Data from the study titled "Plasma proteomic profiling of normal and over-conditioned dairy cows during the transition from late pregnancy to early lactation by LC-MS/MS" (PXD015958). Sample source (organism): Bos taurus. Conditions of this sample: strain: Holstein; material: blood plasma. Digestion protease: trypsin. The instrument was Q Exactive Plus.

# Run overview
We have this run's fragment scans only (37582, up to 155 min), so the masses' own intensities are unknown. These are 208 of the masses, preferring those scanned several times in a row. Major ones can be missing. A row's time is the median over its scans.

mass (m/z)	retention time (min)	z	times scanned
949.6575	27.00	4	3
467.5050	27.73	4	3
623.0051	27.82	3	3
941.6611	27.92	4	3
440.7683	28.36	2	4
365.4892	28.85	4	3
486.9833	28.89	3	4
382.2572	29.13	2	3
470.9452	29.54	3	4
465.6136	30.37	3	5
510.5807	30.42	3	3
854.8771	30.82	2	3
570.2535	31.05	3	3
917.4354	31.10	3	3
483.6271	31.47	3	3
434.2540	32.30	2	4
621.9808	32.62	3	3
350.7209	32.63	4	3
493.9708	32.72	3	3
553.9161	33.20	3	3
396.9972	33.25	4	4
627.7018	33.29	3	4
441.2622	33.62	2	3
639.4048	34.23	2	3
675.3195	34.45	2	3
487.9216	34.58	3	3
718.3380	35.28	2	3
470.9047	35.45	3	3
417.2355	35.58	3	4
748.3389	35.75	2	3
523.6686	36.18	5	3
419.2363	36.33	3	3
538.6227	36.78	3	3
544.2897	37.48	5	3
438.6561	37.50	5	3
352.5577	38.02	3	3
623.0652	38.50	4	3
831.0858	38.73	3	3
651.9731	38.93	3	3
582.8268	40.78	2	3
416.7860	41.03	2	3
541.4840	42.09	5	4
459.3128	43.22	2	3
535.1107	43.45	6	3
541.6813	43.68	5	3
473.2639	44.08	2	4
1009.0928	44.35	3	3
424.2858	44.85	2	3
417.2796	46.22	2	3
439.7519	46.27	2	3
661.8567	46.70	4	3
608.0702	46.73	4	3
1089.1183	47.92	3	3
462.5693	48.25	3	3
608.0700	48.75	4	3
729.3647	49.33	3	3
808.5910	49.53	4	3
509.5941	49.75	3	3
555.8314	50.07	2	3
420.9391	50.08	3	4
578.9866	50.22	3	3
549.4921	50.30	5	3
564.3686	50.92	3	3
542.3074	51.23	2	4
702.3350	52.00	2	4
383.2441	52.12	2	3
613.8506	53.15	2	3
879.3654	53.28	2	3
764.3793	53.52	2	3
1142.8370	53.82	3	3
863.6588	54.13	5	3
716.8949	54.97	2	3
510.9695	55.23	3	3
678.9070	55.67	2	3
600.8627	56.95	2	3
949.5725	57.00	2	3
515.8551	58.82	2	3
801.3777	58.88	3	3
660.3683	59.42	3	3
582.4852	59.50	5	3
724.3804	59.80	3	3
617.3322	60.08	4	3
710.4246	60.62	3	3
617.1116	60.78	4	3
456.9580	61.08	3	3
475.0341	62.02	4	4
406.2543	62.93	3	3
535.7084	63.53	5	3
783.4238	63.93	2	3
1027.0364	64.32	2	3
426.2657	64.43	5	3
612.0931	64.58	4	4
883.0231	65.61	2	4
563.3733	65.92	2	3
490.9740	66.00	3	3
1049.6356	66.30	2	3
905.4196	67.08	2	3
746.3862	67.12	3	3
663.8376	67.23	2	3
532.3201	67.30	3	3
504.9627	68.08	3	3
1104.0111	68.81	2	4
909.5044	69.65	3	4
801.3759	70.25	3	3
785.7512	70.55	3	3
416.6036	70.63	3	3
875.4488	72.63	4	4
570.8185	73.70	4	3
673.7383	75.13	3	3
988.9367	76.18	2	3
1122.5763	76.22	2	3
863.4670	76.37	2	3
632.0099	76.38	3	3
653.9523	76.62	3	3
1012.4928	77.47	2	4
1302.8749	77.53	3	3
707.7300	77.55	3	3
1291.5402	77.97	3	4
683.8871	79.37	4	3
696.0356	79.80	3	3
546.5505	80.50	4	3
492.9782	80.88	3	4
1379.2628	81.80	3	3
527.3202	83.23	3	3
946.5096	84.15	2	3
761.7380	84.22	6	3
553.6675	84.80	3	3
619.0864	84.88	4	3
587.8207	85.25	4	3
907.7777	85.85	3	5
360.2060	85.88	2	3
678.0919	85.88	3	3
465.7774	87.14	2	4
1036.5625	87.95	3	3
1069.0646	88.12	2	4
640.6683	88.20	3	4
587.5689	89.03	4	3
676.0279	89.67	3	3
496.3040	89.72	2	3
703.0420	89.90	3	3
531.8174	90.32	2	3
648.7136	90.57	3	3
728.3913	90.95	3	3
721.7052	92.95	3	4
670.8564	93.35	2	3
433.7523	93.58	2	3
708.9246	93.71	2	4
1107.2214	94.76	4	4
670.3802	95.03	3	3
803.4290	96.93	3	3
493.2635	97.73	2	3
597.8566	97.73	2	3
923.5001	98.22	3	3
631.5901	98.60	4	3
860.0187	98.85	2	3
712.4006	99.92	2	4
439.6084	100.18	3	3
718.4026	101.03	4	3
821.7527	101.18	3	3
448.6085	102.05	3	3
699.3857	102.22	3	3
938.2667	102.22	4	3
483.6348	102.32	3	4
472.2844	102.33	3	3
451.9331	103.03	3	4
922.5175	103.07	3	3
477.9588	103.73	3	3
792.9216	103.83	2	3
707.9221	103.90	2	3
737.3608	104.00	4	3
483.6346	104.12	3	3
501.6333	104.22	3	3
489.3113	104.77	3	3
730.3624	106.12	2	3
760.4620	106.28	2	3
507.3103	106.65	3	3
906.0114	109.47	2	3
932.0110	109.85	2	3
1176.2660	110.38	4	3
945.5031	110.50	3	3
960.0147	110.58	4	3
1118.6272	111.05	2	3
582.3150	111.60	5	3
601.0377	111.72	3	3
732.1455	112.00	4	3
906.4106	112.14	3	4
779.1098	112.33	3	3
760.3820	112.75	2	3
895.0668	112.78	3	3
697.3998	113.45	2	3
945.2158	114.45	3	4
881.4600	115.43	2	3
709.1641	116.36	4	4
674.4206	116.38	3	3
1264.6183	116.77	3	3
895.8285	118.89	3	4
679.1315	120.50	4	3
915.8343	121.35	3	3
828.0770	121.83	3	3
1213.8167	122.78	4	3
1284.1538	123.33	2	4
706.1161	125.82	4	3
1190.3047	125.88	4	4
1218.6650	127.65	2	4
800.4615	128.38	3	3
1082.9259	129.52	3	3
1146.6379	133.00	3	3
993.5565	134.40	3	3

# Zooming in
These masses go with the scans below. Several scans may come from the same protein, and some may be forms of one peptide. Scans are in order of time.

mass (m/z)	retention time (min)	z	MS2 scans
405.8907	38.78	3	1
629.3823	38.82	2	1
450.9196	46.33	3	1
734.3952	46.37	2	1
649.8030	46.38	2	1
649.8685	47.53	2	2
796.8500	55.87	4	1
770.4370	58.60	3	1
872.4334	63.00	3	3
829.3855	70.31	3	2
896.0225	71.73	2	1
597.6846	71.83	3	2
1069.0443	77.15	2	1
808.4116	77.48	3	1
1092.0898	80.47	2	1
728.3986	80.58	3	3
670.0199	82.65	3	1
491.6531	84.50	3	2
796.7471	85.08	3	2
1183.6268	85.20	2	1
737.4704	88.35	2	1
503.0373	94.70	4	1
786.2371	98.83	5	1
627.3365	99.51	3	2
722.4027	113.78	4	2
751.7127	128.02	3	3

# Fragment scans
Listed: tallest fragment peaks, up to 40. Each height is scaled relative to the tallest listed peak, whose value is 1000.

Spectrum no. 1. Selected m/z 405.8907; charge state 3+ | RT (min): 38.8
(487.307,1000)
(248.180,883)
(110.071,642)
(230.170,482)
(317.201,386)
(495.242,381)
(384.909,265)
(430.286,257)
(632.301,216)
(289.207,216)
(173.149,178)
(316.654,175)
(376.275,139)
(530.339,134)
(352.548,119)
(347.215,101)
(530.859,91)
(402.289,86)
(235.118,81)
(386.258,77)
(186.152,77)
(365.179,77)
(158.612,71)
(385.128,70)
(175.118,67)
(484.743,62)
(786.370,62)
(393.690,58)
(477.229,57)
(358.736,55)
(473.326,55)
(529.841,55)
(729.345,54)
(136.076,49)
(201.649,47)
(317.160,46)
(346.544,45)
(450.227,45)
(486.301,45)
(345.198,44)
Proposed peptide: no confident match

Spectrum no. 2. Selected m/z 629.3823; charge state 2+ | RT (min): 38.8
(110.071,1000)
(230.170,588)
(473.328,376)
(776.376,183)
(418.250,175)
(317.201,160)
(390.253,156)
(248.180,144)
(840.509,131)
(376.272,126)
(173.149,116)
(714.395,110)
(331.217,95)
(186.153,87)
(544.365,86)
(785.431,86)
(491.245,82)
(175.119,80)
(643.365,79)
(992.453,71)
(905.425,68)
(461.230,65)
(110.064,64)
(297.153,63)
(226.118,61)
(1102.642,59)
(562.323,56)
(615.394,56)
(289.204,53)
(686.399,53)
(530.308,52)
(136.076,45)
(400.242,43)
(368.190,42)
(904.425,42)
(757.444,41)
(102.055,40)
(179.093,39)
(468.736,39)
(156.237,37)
Proposed peptide: (+229.16)-STPQAAPK(+229.16) [almost certain, 99%]
What each peak is:
- whole tag, 230.17
- a1, 289.20
- PQA internal, 297.15
- b1, 317.20
- PQAA internal, 368.19
- y1, 376.27
- a2, 390.25
- b2-H2O, 400.24
- b2, 418.25
- y2, 473.33
- y3, 544.37
- y4, 615.39
- b4, 643.37
- a5, 686.40
- b5, 714.40
- b6, 785.43
- y6, 840.51

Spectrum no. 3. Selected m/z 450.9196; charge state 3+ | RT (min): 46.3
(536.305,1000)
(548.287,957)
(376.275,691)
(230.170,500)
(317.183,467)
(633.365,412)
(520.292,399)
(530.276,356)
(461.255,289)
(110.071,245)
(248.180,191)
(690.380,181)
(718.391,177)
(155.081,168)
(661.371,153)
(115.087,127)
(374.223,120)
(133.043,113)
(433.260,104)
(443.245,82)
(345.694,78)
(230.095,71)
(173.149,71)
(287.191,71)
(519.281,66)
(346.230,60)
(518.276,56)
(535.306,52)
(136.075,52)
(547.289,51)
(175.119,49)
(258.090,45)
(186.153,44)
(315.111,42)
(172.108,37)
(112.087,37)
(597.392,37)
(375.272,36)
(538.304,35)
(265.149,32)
Proposed peptide: (+229.16)-GSSSLGPC(+57.02)K(+229.16) [almost certain, 99%]
What each peak is:
- C(cam) immonium, 133.04
- GP internal, 155.08
- PC(+57.02)-CO internal, 230.10
- whole tag, 230.17
- PC(+57.02) internal, 258.09
- b1, 287.19
- GPC(+57.02) internal, 315.11
- y3^2+, 317.18
- y4^2+, 345.69
- a2, 346.23
- b2, 374.22
- y1, 376.28
- a3, 433.26
- b3-H2O, 443.25
- b3, 461.26
- y2-NH3, 519.28
- a4, 520.29
- b4-H2O, 530.28
- y2, 536.31
- b4, 548.29
- b5, 661.37
- y4, 690.38
- b6, 718.39

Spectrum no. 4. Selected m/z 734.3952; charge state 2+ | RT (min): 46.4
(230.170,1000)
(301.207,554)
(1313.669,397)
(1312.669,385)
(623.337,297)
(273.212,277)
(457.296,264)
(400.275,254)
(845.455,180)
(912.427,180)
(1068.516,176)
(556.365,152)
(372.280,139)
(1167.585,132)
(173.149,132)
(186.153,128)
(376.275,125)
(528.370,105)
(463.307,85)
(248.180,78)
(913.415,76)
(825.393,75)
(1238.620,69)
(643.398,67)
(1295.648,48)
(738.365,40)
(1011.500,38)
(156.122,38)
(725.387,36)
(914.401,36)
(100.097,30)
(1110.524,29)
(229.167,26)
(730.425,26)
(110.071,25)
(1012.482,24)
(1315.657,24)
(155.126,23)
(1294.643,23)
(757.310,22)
Proposed peptide: (+229.16)-AVGVSSDC(+57.02)SK(+229.16) [more likely than not, 75%]; else anything else [less likely, 25%]
What each peak is:
- whole tag, 230.17
- a1, 273.21
- b1, 301.21
- a2, 372.28
- y1, 376.28
- b2, 400.28
- b3, 457.30
- y2, 463.31
- a4, 528.37
- b4, 556.37
- y3, 623.34
- b5, 643.40
- precursor-H2O^2+, 725.39
- b6, 730.43
- y4, 738.37
- y5, 825.39
- b7, 845.46
- y6, 912.43
- y7, 1011.50
- y8, 1068.52
- y9, 1167.59

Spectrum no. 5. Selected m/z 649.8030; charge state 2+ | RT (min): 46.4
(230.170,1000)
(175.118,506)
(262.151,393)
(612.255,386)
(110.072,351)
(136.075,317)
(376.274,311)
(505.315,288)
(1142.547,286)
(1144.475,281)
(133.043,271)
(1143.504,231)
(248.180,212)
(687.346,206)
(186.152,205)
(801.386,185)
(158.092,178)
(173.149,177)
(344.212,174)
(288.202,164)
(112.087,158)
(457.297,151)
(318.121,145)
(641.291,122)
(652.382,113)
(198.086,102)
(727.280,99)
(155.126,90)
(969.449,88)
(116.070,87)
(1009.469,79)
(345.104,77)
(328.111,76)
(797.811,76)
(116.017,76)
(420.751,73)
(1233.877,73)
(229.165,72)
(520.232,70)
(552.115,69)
Proposed peptide: (+229.16)-NLDDNYC(+57.02)R [almost certain, 99%]
What each peak is:
- R-NH3 immonium, 112.09
- C(cam) immonium, 133.04
- Y immonium, 136.08
- y1-NH3, 158.09
- y1, 175.12
- whole tag, 230.17
- y2-NH3, 318.12
- b1, 344.21
- DDN internal, 345.10
- b2, 457.30
- y4, 612.26
- precursor-NH3^2+, 641.29
- b4, 687.35
- y5, 727.28
- b5, 801.39

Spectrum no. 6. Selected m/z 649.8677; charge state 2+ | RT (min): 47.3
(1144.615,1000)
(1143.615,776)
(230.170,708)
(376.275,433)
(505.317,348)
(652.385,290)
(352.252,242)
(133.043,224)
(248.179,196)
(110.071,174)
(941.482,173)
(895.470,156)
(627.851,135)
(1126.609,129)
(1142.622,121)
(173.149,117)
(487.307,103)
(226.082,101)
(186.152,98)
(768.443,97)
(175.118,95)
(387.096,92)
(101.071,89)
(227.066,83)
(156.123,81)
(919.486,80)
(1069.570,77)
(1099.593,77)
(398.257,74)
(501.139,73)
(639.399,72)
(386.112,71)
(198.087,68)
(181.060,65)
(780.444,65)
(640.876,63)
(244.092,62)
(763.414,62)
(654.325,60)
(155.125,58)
Proposed peptide: no confident match

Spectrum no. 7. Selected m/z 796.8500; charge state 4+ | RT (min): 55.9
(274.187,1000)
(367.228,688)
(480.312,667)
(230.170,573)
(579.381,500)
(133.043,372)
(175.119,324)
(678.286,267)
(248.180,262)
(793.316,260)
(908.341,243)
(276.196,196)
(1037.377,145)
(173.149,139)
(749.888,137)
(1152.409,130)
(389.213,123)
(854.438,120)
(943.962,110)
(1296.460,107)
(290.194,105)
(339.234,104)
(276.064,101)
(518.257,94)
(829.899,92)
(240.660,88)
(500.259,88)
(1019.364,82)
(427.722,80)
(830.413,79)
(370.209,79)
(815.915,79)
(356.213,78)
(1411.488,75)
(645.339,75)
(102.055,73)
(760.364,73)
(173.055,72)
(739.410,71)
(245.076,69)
Proposed peptide: (+229.16)-HLVC(+57.02)N(+0.98)GDK(+229.16)DC(+57.02)LDGSDEDDC(+57.02)EDVR via the M+2 peak [highly likely, 90%]
What each peak is:
- E immonium, 102.06
- C(cam) immonium, 133.04
- N(+0.98)G internal, 173.06
- y1, 175.12
- whole tag, 230.17
- b2^2+, 240.66
- DE internal, 245.08
- y2, 274.19
- C(+57.02)N(+0.98) internal, 276.06
- b3^2+, 290.19
- a1, 339.23
- b1, 367.23
- b4^2+, 370.21
- y3, 389.21
- b5^2+, 427.72
- b2, 480.31
- b9^3+, 500.26
- y4, 518.26
- b3, 579.38
- N(+0.98)GDK(+229.16) internal, 645.34
- y5, 678.29
- b4, 739.41
- b9^2+, 749.89
- y6, 793.32
- b10^2+, 829.90
- b5, 854.44
- y7, 908.34
- b12^2+, 943.96
- y8-H2O, 1019.36
- y8, 1037.38
- y9, 1152.41
- y11, 1296.46
- y12, 1411.49

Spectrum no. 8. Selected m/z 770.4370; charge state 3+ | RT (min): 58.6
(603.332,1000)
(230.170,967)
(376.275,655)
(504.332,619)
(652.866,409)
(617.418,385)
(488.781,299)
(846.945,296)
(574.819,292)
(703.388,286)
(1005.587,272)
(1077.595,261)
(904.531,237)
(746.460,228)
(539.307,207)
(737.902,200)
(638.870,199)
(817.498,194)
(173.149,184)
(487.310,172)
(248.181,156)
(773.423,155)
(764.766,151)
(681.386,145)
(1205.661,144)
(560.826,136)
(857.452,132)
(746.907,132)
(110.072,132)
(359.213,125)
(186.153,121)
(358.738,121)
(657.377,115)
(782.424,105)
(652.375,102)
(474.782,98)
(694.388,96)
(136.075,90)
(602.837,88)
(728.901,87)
Proposed peptide: (+229.16)-EK(+229.16)METAGVTSAEIQK(+229.16) [almost certain, 99%]
What each peak is:
- whole tag, 230.17
- b2^2+, 358.74
- b1, 359.21
- y1, 376.28
- y2-NH3, 487.31
- b4^2+, 488.78
- y2, 504.33
- b5^2+, 539.31
- b6^2+, 574.82
- b7^2+, 603.33
- y3, 617.42
- b8^2+, 652.87
- b9-H2O^2+, 694.39
- b9^2+, 703.39
- b10-H2O^2+, 737.90
- y4, 746.46
- b10^2+, 746.91
- precursor-NH3^3+, 764.77
- b11-H2O^2+, 773.42
- b11^2+, 782.42
- y5, 817.50
- b12^2+, 846.95
- y6, 904.53
- y7, 1005.59
- b5, 1077.60
- b7, 1205.66

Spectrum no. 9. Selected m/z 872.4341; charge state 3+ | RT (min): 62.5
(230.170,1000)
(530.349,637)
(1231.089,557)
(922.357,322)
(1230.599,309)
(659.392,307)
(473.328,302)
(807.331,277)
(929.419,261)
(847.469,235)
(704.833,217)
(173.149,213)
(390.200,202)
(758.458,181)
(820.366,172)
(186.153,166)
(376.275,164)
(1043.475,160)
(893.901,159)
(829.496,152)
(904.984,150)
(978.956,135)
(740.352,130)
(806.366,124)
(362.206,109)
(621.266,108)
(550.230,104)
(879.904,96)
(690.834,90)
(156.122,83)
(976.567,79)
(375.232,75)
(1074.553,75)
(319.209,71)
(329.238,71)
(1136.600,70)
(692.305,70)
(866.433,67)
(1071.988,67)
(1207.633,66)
Proposed peptide: (+229.16)-C(+57.02)C(+57.02)AADDK(+229.16)EAC(+57.02)FAVEGPK(+229.16) [almost certain, 99%]
What each peak is:
- whole tag, 230.17
- a1, 362.21
- y1, 376.28
- b1, 390.20
- y2, 473.33
- y3, 530.35
- b2, 550.23
- b3, 621.27
- y4, 659.39
- b4, 692.31
- b8^2+, 704.83
- b9^2+, 740.35
- y5, 758.46
- b5, 807.33
- b10^2+, 820.37
- y6, 829.50
- y11^2+, 847.47
- precursor-H2O^3+, 866.43
- b11^2+, 893.90
- y12^2+, 904.98
- b6, 922.36
- b12^2+, 929.42
- y7, 976.57
- b13^2+, 978.96
- b14^2+, 1043.48
- b15^2+, 1071.99
- y8, 1136.60
- y9, 1207.63

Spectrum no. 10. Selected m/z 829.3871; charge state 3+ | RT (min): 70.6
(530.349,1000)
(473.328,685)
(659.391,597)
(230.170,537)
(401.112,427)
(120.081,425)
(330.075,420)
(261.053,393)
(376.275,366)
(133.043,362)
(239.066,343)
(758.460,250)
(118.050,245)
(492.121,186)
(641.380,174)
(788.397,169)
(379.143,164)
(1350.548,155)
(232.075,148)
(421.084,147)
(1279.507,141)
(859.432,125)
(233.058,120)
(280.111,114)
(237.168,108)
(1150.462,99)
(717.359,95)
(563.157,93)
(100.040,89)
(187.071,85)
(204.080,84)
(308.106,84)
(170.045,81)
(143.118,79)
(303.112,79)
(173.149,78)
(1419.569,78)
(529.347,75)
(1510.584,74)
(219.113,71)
Against scan 9, this peptide measures about 129.14 Da lighter. Shared peaks include that scan's y1, y2, y3, y4 and y5.
Proposed peptide: (+229.16)-C(+57.02)C(+57.02)AADDK(+100.02)EAC(+57.02)FAVEGPK(+229.16) [highly likely, 90%]
What each peak is:
- F immonium, 120.08
- C(cam) immonium, 133.04
- AD internal, 187.07
- C(+57.02)A-CO internal, 204.08
- FA internal, 219.11
- whole tag, 230.17
- C(+57.02)A internal, 232.08
- y2^2+, 237.17
- C(+57.02)F-CO internal, 280.11
- C(+57.02)AA internal, 303.11
- C(+57.02)F internal, 308.11
- y1, 376.28
- AC(+57.02)F internal, 379.14
- y2, 473.33
- y3, 530.35
- y4-H2O, 641.38
- y4, 659.39
- y5, 758.46
- b7, 1150.46
- b8, 1279.51
- b9, 1350.55
- b10, 1510.58

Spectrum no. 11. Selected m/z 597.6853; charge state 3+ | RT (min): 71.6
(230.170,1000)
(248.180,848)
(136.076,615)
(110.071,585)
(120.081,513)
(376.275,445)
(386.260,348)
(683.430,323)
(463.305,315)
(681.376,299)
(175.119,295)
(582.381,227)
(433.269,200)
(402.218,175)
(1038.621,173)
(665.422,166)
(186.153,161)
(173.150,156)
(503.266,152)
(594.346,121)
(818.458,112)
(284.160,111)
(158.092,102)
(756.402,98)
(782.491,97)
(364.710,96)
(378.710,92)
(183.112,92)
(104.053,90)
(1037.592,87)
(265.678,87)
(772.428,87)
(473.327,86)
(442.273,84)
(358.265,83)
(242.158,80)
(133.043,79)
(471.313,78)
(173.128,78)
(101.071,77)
Proposed peptide: (+229.16)-GVPVTVTAGVSMSK(+229.16) [almost certain, 99%]
What each peak is:
- M immonium, 104.05
- whole tag, 230.17
- a2, 358.27
- y1, 376.28
- b2, 386.26
- y2, 463.31
- b4, 582.38
- y3, 594.35
- b5-H2O, 665.42
- y4, 681.38
- b5, 683.43
- b6, 782.49

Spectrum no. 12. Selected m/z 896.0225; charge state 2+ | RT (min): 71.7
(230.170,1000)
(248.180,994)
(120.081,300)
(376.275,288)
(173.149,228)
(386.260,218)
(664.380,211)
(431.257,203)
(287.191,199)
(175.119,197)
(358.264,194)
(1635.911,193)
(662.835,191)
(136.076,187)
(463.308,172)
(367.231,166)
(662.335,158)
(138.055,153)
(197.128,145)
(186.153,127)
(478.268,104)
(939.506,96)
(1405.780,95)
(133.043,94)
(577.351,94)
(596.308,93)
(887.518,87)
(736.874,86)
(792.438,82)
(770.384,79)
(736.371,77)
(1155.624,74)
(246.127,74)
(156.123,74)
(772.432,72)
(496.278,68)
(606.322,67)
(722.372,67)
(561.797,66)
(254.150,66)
Same neutral mass as scan 11, in a different charge state and at about the same time. The peaks in common include that scan's b2, y1 and y2.
Proposed peptide: (+229.16)-GVPVTVTAGVSMSK(+229.16) [highly likely, 90%]
What each peak is:
- whole tag, 230.17
- b1, 287.19
- a2, 358.26
- y1, 376.28
- b2, 386.26
- y2, 463.31
- y8-H2O^2+, 496.28
- precursor-NH3^2+, 887.52
- y12, 1405.78

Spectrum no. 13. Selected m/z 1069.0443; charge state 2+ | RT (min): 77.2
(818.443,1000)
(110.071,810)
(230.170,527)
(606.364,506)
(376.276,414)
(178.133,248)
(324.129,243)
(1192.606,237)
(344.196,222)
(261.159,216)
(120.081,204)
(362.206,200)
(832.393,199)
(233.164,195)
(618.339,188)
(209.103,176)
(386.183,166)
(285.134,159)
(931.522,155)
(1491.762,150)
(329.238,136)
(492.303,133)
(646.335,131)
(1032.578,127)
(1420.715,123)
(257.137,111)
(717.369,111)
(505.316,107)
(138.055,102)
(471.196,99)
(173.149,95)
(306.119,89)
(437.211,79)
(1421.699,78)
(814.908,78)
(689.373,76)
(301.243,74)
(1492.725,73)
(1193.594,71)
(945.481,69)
Proposed peptide: LFTFHADIC(+57.02)TLPDTEK(+229.16) [almost certain, 99%]
What each peak is:
- H immonium, 110.07
- F immonium, 120.08
- HA internal, 209.10
- whole tag, 230.17
- a2, 233.16
- FH-CO internal, 257.14
- b2, 261.16
- FH internal, 285.13
- HAD internal, 324.13
- b3-H2O, 344.20
- b3, 362.21
- y1, 376.28
- TFH internal, 386.18
- HADI internal, 437.21
- FHAD internal, 471.20
- y2, 505.32
- y3, 606.36
- a5, 618.34
- b5, 646.34
- a6, 689.37
- b6, 717.37
- y12^2+, 814.91
- y5, 818.44
- b7, 832.39
- y6, 931.52
- b8, 945.48
- y7, 1032.58
- y8, 1192.61
- y10, 1420.72
- y11, 1491.76

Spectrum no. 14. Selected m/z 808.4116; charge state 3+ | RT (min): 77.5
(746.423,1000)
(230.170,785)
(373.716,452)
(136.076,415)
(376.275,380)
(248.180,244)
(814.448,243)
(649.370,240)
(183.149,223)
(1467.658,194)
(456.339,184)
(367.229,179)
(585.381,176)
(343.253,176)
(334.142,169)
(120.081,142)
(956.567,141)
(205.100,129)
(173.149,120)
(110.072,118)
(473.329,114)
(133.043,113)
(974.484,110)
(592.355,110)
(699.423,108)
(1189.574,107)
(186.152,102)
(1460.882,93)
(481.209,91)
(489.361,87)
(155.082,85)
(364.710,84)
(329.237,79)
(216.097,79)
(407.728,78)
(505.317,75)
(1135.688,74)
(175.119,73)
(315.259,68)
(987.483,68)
Proposed peptide: (+229.16)-ILENDC(+57.02)SQYDPIPGSEK(+229.16) [almost certain, 99%]
What each peak is:
- C(cam) immonium, 133.04
- Y immonium, 136.08
- PG internal, 155.08
- SQ internal, 216.10
- whole tag, 230.17
- a1, 315.26
- b1, 343.25
- y5-H2O^2+, 364.71
- y5^2+, 373.72
- y1, 376.28
- b2, 456.34
- y2, 505.32
- b3, 585.38
- y3, 592.36
- y4, 649.37
- b4, 699.42
- y5, 746.42
- b5, 814.45
- y7, 956.57
- b6, 974.48
- b8, 1189.57
- b10, 1467.66

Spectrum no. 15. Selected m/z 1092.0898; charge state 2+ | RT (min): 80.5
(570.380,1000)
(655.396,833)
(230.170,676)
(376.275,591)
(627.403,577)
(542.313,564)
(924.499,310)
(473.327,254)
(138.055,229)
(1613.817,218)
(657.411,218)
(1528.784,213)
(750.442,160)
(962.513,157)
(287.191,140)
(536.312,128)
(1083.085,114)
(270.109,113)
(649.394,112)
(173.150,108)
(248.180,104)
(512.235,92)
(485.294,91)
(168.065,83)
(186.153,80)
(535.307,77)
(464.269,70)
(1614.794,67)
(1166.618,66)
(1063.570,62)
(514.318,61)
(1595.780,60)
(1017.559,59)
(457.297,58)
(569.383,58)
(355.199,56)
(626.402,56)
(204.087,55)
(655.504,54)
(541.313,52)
Proposed peptide: (+229.16)-GPTGIPGDIESC(+57.02)LSPPK(+229.16) [almost certain, 99%]
What each peak is:
- whole tag, 230.17
- PGD internal, 270.11
- b1, 287.19
- y1, 376.28
- a3, 457.30
- y2, 473.33
- b3, 485.29
- PGDIE internal, 512.24
- a4, 514.32
- b4, 542.31
- y3, 570.38
- a5, 627.40
- b5, 655.40
- y4, 657.41
- b8, 924.50
- y7, 1017.56
- precursor-H2O^2+, 1083.09
- b10, 1166.62
- y12, 1528.78
- b14-H2O, 1595.78

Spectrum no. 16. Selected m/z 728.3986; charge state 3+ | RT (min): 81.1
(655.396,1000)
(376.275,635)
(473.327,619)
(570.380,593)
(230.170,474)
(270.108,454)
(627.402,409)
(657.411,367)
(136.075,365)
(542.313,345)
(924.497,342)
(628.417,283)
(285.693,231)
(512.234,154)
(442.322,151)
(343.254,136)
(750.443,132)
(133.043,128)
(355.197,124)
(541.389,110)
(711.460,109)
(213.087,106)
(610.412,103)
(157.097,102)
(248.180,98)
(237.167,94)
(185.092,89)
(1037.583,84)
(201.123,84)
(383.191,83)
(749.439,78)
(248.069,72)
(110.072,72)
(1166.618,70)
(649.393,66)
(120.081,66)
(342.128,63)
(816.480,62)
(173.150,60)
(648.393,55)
The same neutral mass as scan 15, in a different charge state. Shared peaks include that scan's b4, b5, b8, b10, y1, y2, y3 and y4.
Proposed peptide: (+229.16)-GPTGIPGDIESC(+57.02)LSPPK(+229.16) [almost certain, 99%]
What each peak is:
- C(cam) immonium, 133.04
- SP-CO internal, 157.10
- SP internal, 185.09
- LS internal, 201.12
- whole tag, 230.17
- y2^2+, 237.17
- SC(+57.02) internal, 248.07
- PGD internal, 270.11
- y3^2+, 285.69
- y1, 376.28
- IPGD internal, 383.19
- y2, 473.33
- PGDIE internal, 512.23
- b4, 542.31
- y3, 570.38
- a5, 627.40
- b5, 655.40
- y4, 657.41
- b8, 924.50
- b9, 1037.58
- b10, 1166.62

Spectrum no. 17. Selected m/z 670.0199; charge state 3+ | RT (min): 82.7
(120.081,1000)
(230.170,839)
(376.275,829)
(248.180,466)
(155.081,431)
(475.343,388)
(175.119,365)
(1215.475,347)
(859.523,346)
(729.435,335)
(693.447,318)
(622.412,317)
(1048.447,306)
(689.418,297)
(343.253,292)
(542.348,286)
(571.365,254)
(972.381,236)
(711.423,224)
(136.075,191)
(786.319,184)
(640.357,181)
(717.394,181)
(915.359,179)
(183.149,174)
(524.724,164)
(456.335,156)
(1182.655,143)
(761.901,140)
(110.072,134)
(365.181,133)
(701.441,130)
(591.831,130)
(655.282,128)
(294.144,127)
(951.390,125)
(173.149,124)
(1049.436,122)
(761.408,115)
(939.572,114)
Proposed peptide: (+229.16)-LQAFLGVPGEGQGC(+57.02)TSR via the M+2 peak [more likely than not, 80%]; else anything else [less likely, 20%]
What each peak is:
- F immonium, 120.08
- y1, 175.12
- whole tag, 230.17
- b1, 343.25
- y10^2+, 524.72
- b3, 542.35
- b4, 689.42
- b6, 859.52
- y9, 951.39
- y10, 1048.45

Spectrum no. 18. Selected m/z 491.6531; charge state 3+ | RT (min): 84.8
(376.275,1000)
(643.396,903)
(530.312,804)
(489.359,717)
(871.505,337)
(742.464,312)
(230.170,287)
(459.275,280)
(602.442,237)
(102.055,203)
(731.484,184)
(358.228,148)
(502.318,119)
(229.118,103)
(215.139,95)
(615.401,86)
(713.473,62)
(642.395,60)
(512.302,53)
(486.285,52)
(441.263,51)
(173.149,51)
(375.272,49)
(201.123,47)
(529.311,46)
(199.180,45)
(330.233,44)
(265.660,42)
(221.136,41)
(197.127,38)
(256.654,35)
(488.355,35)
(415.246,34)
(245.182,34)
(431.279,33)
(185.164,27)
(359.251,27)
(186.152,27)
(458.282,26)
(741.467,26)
Proposed peptide: (+229.16)-QTALVELLK(+229.16) [almost certain, 99%]
What each peak is:
- E immonium, 102.06
- VE-CO internal, 201.12
- VE internal, 229.12
- whole tag, 230.17
- y2^2+, 245.18
- a1, 330.23
- b1, 358.23
- y1-NH3, 359.25
- y1, 376.28
- a2, 431.28
- b2-H2O, 441.26
- b2, 459.28
- y2, 489.36
- a3, 502.32
- b3-H2O, 512.30
- b3, 530.31
- y3, 602.44
- a4, 615.40
- b4, 643.40
- y4-H2O, 713.47
- y4, 731.48
- b5, 742.46
- b6, 871.51

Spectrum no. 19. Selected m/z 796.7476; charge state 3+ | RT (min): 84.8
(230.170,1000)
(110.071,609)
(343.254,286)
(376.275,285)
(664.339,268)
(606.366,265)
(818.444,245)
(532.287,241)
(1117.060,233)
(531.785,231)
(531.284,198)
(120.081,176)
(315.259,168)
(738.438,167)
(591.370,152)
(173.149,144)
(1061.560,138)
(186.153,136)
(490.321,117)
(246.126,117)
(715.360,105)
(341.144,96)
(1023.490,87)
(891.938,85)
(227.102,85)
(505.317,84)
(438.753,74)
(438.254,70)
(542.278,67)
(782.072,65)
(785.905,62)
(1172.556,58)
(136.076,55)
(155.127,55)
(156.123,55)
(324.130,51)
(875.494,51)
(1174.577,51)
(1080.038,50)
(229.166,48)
Proposed peptide: none found

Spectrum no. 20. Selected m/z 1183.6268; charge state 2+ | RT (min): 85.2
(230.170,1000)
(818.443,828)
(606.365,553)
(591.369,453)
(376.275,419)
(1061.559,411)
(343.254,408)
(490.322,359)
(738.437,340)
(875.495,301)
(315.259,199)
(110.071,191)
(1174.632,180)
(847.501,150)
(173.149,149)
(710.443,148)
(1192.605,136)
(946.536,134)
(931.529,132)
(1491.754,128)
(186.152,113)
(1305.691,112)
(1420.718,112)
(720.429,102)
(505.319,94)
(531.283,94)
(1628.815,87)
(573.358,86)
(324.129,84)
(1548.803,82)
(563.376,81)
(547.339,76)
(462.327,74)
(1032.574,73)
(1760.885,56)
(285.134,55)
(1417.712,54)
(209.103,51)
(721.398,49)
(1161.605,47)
Compared with scan 13, this peptide measures about 229.16 Da heavier. Recurring here: that scan's y2, y3, y5, y6, y7, y8, y10 and y11. Shifted by that mass: scan 13's b2 to 490.32, b3 to 591.37, b5 to 875.50, b6 to 946.54, b7 to 1061.56.
Proposed peptide: (+229.16)-LFTFHADIC(+57.02)TLPDTEK(+229.16) [almost certain, 99%]
What each peak is:
- H immonium, 110.07
- HA internal, 209.10
- whole tag, 230.17
- FH internal, 285.13
- a1, 315.26
- HAD internal, 324.13
- b1, 343.25
- y1, 376.28
- a2, 462.33
- b2, 490.32
- y2, 505.32
- a3, 563.38
- b3-H2O, 573.36
- b3, 591.37
- y3, 606.37
- a4, 710.44
- b4-H2O, 720.43
- y4, 721.40
- b4, 738.44
- y5, 818.44
- a5, 847.50
- b5, 875.50
- y6, 931.53
- b6, 946.54
- y7, 1032.57
- b7, 1061.56
- y8, 1192.61
- y9, 1305.69
- b10-H2O, 1417.71
- y10, 1420.72
- y11, 1491.75
- b11, 1548.80
- y12, 1628.82
- b13, 1760.89

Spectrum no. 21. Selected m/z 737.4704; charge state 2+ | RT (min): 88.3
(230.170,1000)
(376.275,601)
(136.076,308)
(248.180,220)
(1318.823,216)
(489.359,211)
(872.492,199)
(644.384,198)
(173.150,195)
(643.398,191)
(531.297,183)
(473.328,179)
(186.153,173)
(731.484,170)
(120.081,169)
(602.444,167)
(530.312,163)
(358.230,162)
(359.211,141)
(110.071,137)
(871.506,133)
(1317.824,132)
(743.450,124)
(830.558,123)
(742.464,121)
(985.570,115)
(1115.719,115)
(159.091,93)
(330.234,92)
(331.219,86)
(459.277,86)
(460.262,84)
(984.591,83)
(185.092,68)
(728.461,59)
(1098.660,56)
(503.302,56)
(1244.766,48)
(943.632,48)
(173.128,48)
Against scan 18, the neutral mass is about 0.99 Da heavier. Shared peaks include that scan's y1, y2, y3 and y4. Shifted by that mass: that scan's b1 to 359.21, b2 to 460.26, b3 to 531.30, b4 to 644.38, b5 to 743.45.
Proposed peptide: (+229.16)-Q(+0.98)TALVELLK(+229.16) [highly likely, 95%]
What each peak is:
- whole tag, 230.17
- a1, 331.22
- b1, 359.21
- y1, 376.28
- b2, 460.26
- y2, 489.36
- a3, 503.30
- b3, 531.30
- y3, 602.44
- b4, 644.38
- precursor-H2O^2+, 728.46
- y4, 731.48
- b5, 743.45
- y5, 830.56
- b6, 872.49
- y6, 943.63
- b7, 985.57
- b8, 1098.66
- y8, 1115.72

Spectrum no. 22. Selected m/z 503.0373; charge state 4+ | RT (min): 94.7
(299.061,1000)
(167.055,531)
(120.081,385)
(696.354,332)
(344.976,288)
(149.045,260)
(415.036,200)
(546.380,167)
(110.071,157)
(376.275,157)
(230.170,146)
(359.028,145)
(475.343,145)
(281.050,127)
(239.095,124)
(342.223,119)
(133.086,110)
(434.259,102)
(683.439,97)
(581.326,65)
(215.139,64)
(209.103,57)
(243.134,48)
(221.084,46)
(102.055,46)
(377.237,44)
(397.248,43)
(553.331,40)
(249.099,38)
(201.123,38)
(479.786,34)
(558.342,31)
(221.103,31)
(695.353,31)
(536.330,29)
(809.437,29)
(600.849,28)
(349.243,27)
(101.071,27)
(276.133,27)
Proposed peptide: (+229.16)-FGFDIELFQHAVK(+229.16) [almost certain, 99%]
What each peak is:
- Q immonium, 101.07
- E immonium, 102.06
- H immonium, 110.07
- F immonium, 120.08
- whole tag, 230.17
- y4^2+, 342.22
- a1, 349.24
- y1, 376.28
- b1, 377.24
- b2, 434.26
- y2, 475.34
- y6^2+, 479.79
- y7^2+, 536.33
- y3, 546.38
- a3, 553.33
- b3, 581.33
- y8^2+, 600.85
- y4, 683.44
- b4, 696.35
- b5, 809.44

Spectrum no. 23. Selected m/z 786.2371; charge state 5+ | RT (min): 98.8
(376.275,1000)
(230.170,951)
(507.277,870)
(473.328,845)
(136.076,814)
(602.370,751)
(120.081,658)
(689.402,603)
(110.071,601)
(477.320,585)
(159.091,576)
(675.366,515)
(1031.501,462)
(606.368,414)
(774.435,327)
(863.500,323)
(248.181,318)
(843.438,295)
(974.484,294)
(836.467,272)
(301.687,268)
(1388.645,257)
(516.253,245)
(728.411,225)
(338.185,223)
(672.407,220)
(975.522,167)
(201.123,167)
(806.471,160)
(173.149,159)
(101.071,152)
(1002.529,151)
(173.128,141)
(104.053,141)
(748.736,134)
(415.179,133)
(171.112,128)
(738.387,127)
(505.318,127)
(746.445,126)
Proposed peptide: (+229.16)-YNPAVIDFEMK(+229.16)PIHEILQHTNLGSLETK(+229.16) via the M+2 peak [more likely than not, 75%]; else (+229.16)-YNPAVIDFEMK(+229.16)PIHEILQHTN(+0.98)LGSLETK(+229.16) via the M+1 peak [less likely, 10%]; else anything else [less likely, 15%]
A deamidated peptide is hard to tell from a heavier isotope of the unmodified one.
What each peak is (first sequence):
- Q immonium, 101.07
- M immonium, 104.05
- H immonium, 110.07
- F immonium, 120.08
- Y immonium, 136.08
- AV internal, 171.11
- SL-CO internal, 173.13
- SL internal, 201.12
- whole tag, 230.17
- y1, 376.28
- y2, 477.32
- b2, 507.28
- y3, 606.37
- b4, 675.37
- b5, 774.44
- y5, 806.47
- y6, 863.50
- b7, 1002.53

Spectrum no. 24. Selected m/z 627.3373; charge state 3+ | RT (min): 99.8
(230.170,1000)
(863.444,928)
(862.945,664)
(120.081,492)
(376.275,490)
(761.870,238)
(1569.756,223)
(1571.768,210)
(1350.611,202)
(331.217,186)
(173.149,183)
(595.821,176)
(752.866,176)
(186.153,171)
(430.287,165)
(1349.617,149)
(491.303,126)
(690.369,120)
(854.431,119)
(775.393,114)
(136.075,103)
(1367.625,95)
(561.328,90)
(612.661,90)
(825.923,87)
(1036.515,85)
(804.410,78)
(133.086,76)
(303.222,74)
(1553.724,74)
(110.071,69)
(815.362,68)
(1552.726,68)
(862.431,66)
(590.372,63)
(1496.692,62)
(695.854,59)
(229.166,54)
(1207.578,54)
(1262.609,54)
Proposed peptide: no peptide assigned

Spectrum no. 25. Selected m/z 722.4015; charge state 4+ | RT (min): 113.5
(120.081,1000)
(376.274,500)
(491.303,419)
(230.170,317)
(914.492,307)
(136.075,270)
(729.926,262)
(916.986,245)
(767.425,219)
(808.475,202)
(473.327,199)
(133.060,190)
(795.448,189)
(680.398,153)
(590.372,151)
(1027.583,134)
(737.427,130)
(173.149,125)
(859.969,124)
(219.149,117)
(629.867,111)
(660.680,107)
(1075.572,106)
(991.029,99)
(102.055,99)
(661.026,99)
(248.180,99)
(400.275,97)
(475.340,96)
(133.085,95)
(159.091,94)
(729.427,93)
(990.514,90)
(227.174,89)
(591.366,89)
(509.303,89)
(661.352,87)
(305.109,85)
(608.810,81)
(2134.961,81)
Proposed peptide: (+229.16)-ATEEQLK(+229.16)TVMENFVAFVDK(+229.16) [almost certain, 99%]
What each peak is:
- E immonium, 102.06
- F immonium, 120.08
- whole tag, 230.17
- y1, 376.27
- y2, 491.30
- y3, 590.37
- b7^2+, 629.87
- b8^2+, 680.40
- b9^2+, 729.93
- y4, 737.43
- b10^2+, 795.45
- y5, 808.48
- b11^2+, 859.97
- b12^2+, 916.99
- b13^2+, 990.51
- b15^2+, 1075.57

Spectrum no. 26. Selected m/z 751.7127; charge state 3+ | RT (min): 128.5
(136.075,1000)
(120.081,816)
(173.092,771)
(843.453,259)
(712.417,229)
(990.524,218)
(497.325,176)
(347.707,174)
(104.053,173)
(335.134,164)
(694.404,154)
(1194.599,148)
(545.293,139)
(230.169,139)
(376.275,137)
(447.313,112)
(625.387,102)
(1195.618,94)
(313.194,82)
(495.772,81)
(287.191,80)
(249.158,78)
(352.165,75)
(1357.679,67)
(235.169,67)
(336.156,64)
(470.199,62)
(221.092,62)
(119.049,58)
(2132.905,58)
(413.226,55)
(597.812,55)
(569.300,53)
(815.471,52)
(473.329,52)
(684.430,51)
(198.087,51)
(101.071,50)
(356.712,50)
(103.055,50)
Proposed peptide: (+229.16)-GPIQSMFFGYLLYGNYPG [almost certain, 99%]
What each peak is:
- Q immonium, 101.07
- M immonium, 104.05
- F immonium, 120.08
- Y immonium, 136.08
- y2, 173.09
- GY internal, 221.09
- whole tag, 230.17
- b1, 287.19
- YGN internal, 335.13
- y3, 336.16
- FFG internal, 352.17
- b3, 497.33
- b4, 625.39
- b5-H2O, 694.40
- b5, 712.42
- b6, 843.45
- b7, 990.52
- b9, 1194.60
- b10, 1357.68

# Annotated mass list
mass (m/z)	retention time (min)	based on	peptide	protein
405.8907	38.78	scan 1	no label	-
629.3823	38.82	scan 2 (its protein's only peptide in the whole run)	(+229.16)-STPQAAPK(+229.16)	CPN1 (rests on one peptide)
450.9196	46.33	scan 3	(+229.16)-GSSSLGPC(+57.02)K(+229.16)	C8A
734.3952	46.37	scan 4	(+229.16)-AVGVSSDC(+57.02)SK(+229.16) (uncertain)	-
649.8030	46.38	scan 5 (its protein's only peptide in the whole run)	(+229.16)-NLDDNYC(+57.02)R	MST1 (rests on one peptide)
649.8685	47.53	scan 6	no label	-
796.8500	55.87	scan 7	(+229.16)-HLVC(+57.02)N(+0.98)GDK(+229.16)DC(+57.02)LDGSDEDDC(+57.02)EDVR via the M+2 peak	C8A
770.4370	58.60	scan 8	(+229.16)-EK(+229.16)METAGVTSAEIQK(+229.16)	C8A
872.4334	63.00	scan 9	(+229.16)-C(+57.02)C(+57.02)AADDK(+229.16)EAC(+57.02)FAVEGPK(+229.16)	ALB
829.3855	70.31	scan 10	(+229.16)-C(+57.02)C(+57.02)AADDK(+100.02)EAC(+57.02)FAVEGPK(+229.16)	ALB
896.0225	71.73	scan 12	(+229.16)-GVPVTVTAGVSMSK(+229.16)	C8A
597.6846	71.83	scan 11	(+229.16)-GVPVTVTAGVSMSK(+229.16)	C8A
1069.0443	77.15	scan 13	LFTFHADIC(+57.02)TLPDTEK(+229.16)	ALB
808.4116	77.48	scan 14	(+229.16)-ILENDC(+57.02)SQYDPIPGSEK(+229.16)	C8A
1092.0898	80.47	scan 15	(+229.16)-GPTGIPGDIESC(+57.02)LSPPK(+229.16)	Protein HP-25 homolog 2 (Q2KIU3)
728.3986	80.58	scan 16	(+229.16)-GPTGIPGDIESC(+57.02)LSPPK(+229.16)	Protein HP-25 homolog 2 (Q2KIU3)
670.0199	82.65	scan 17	(+229.16)-LQAFLGVPGEGQGC(+57.02)TSR via the M+2 peak (uncertain)	AGT, if the peptide is right
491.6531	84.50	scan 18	(+229.16)-QTALVELLK(+229.16)	ALB
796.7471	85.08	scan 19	no label	-
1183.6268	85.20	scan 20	(+229.16)-LFTFHADIC(+57.02)TLPDTEK(+229.16)	ALB
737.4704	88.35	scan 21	(+229.16)-Q(+0.98)TALVELLK(+229.16)	ALB
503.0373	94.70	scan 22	(+229.16)-FGFDIELFQHAVK(+229.16)	Protein HP-25 homolog 2 (Q2KIU3)
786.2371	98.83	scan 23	(+229.16)-YNPAVIDFEMK(+229.16)PIHEILQHTNLGSLETK(+229.16) via the M+2 peak (uncertain)	C8A
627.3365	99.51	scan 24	no label	-
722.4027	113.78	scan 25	(+229.16)-ATEEQLK(+229.16)TVMENFVAFVDK(+229.16)	ALB
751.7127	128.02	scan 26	(+229.16)-GPIQSMFFGYLLYGNYPG	Protein HP-25 homolog 2 (Q2KIU3)

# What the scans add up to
- Scans 3, 7, 8, 11, 12, 14 and 23: 6 peptides of Complement C8 alpha chain (C8A, F1MX87). These scans cover residues 115-154, 261-274, 363-377, 397-405 and 457-484 of its 589 residues.
- Scans 9, 10, 13, 18, 20, 21 and 25: 4 peptides of Albumin (ALB, P02769). These scans cover residues 529-544, 549-557 and 562-597 of its 607 residues.
- Scans 15, 16, 22 and 26: 3 peptides of Protein HP-25 homolog 2 (Q2KIU3). These scans cover residues 70-86, 134-146 and 198-215 of its 215 residues.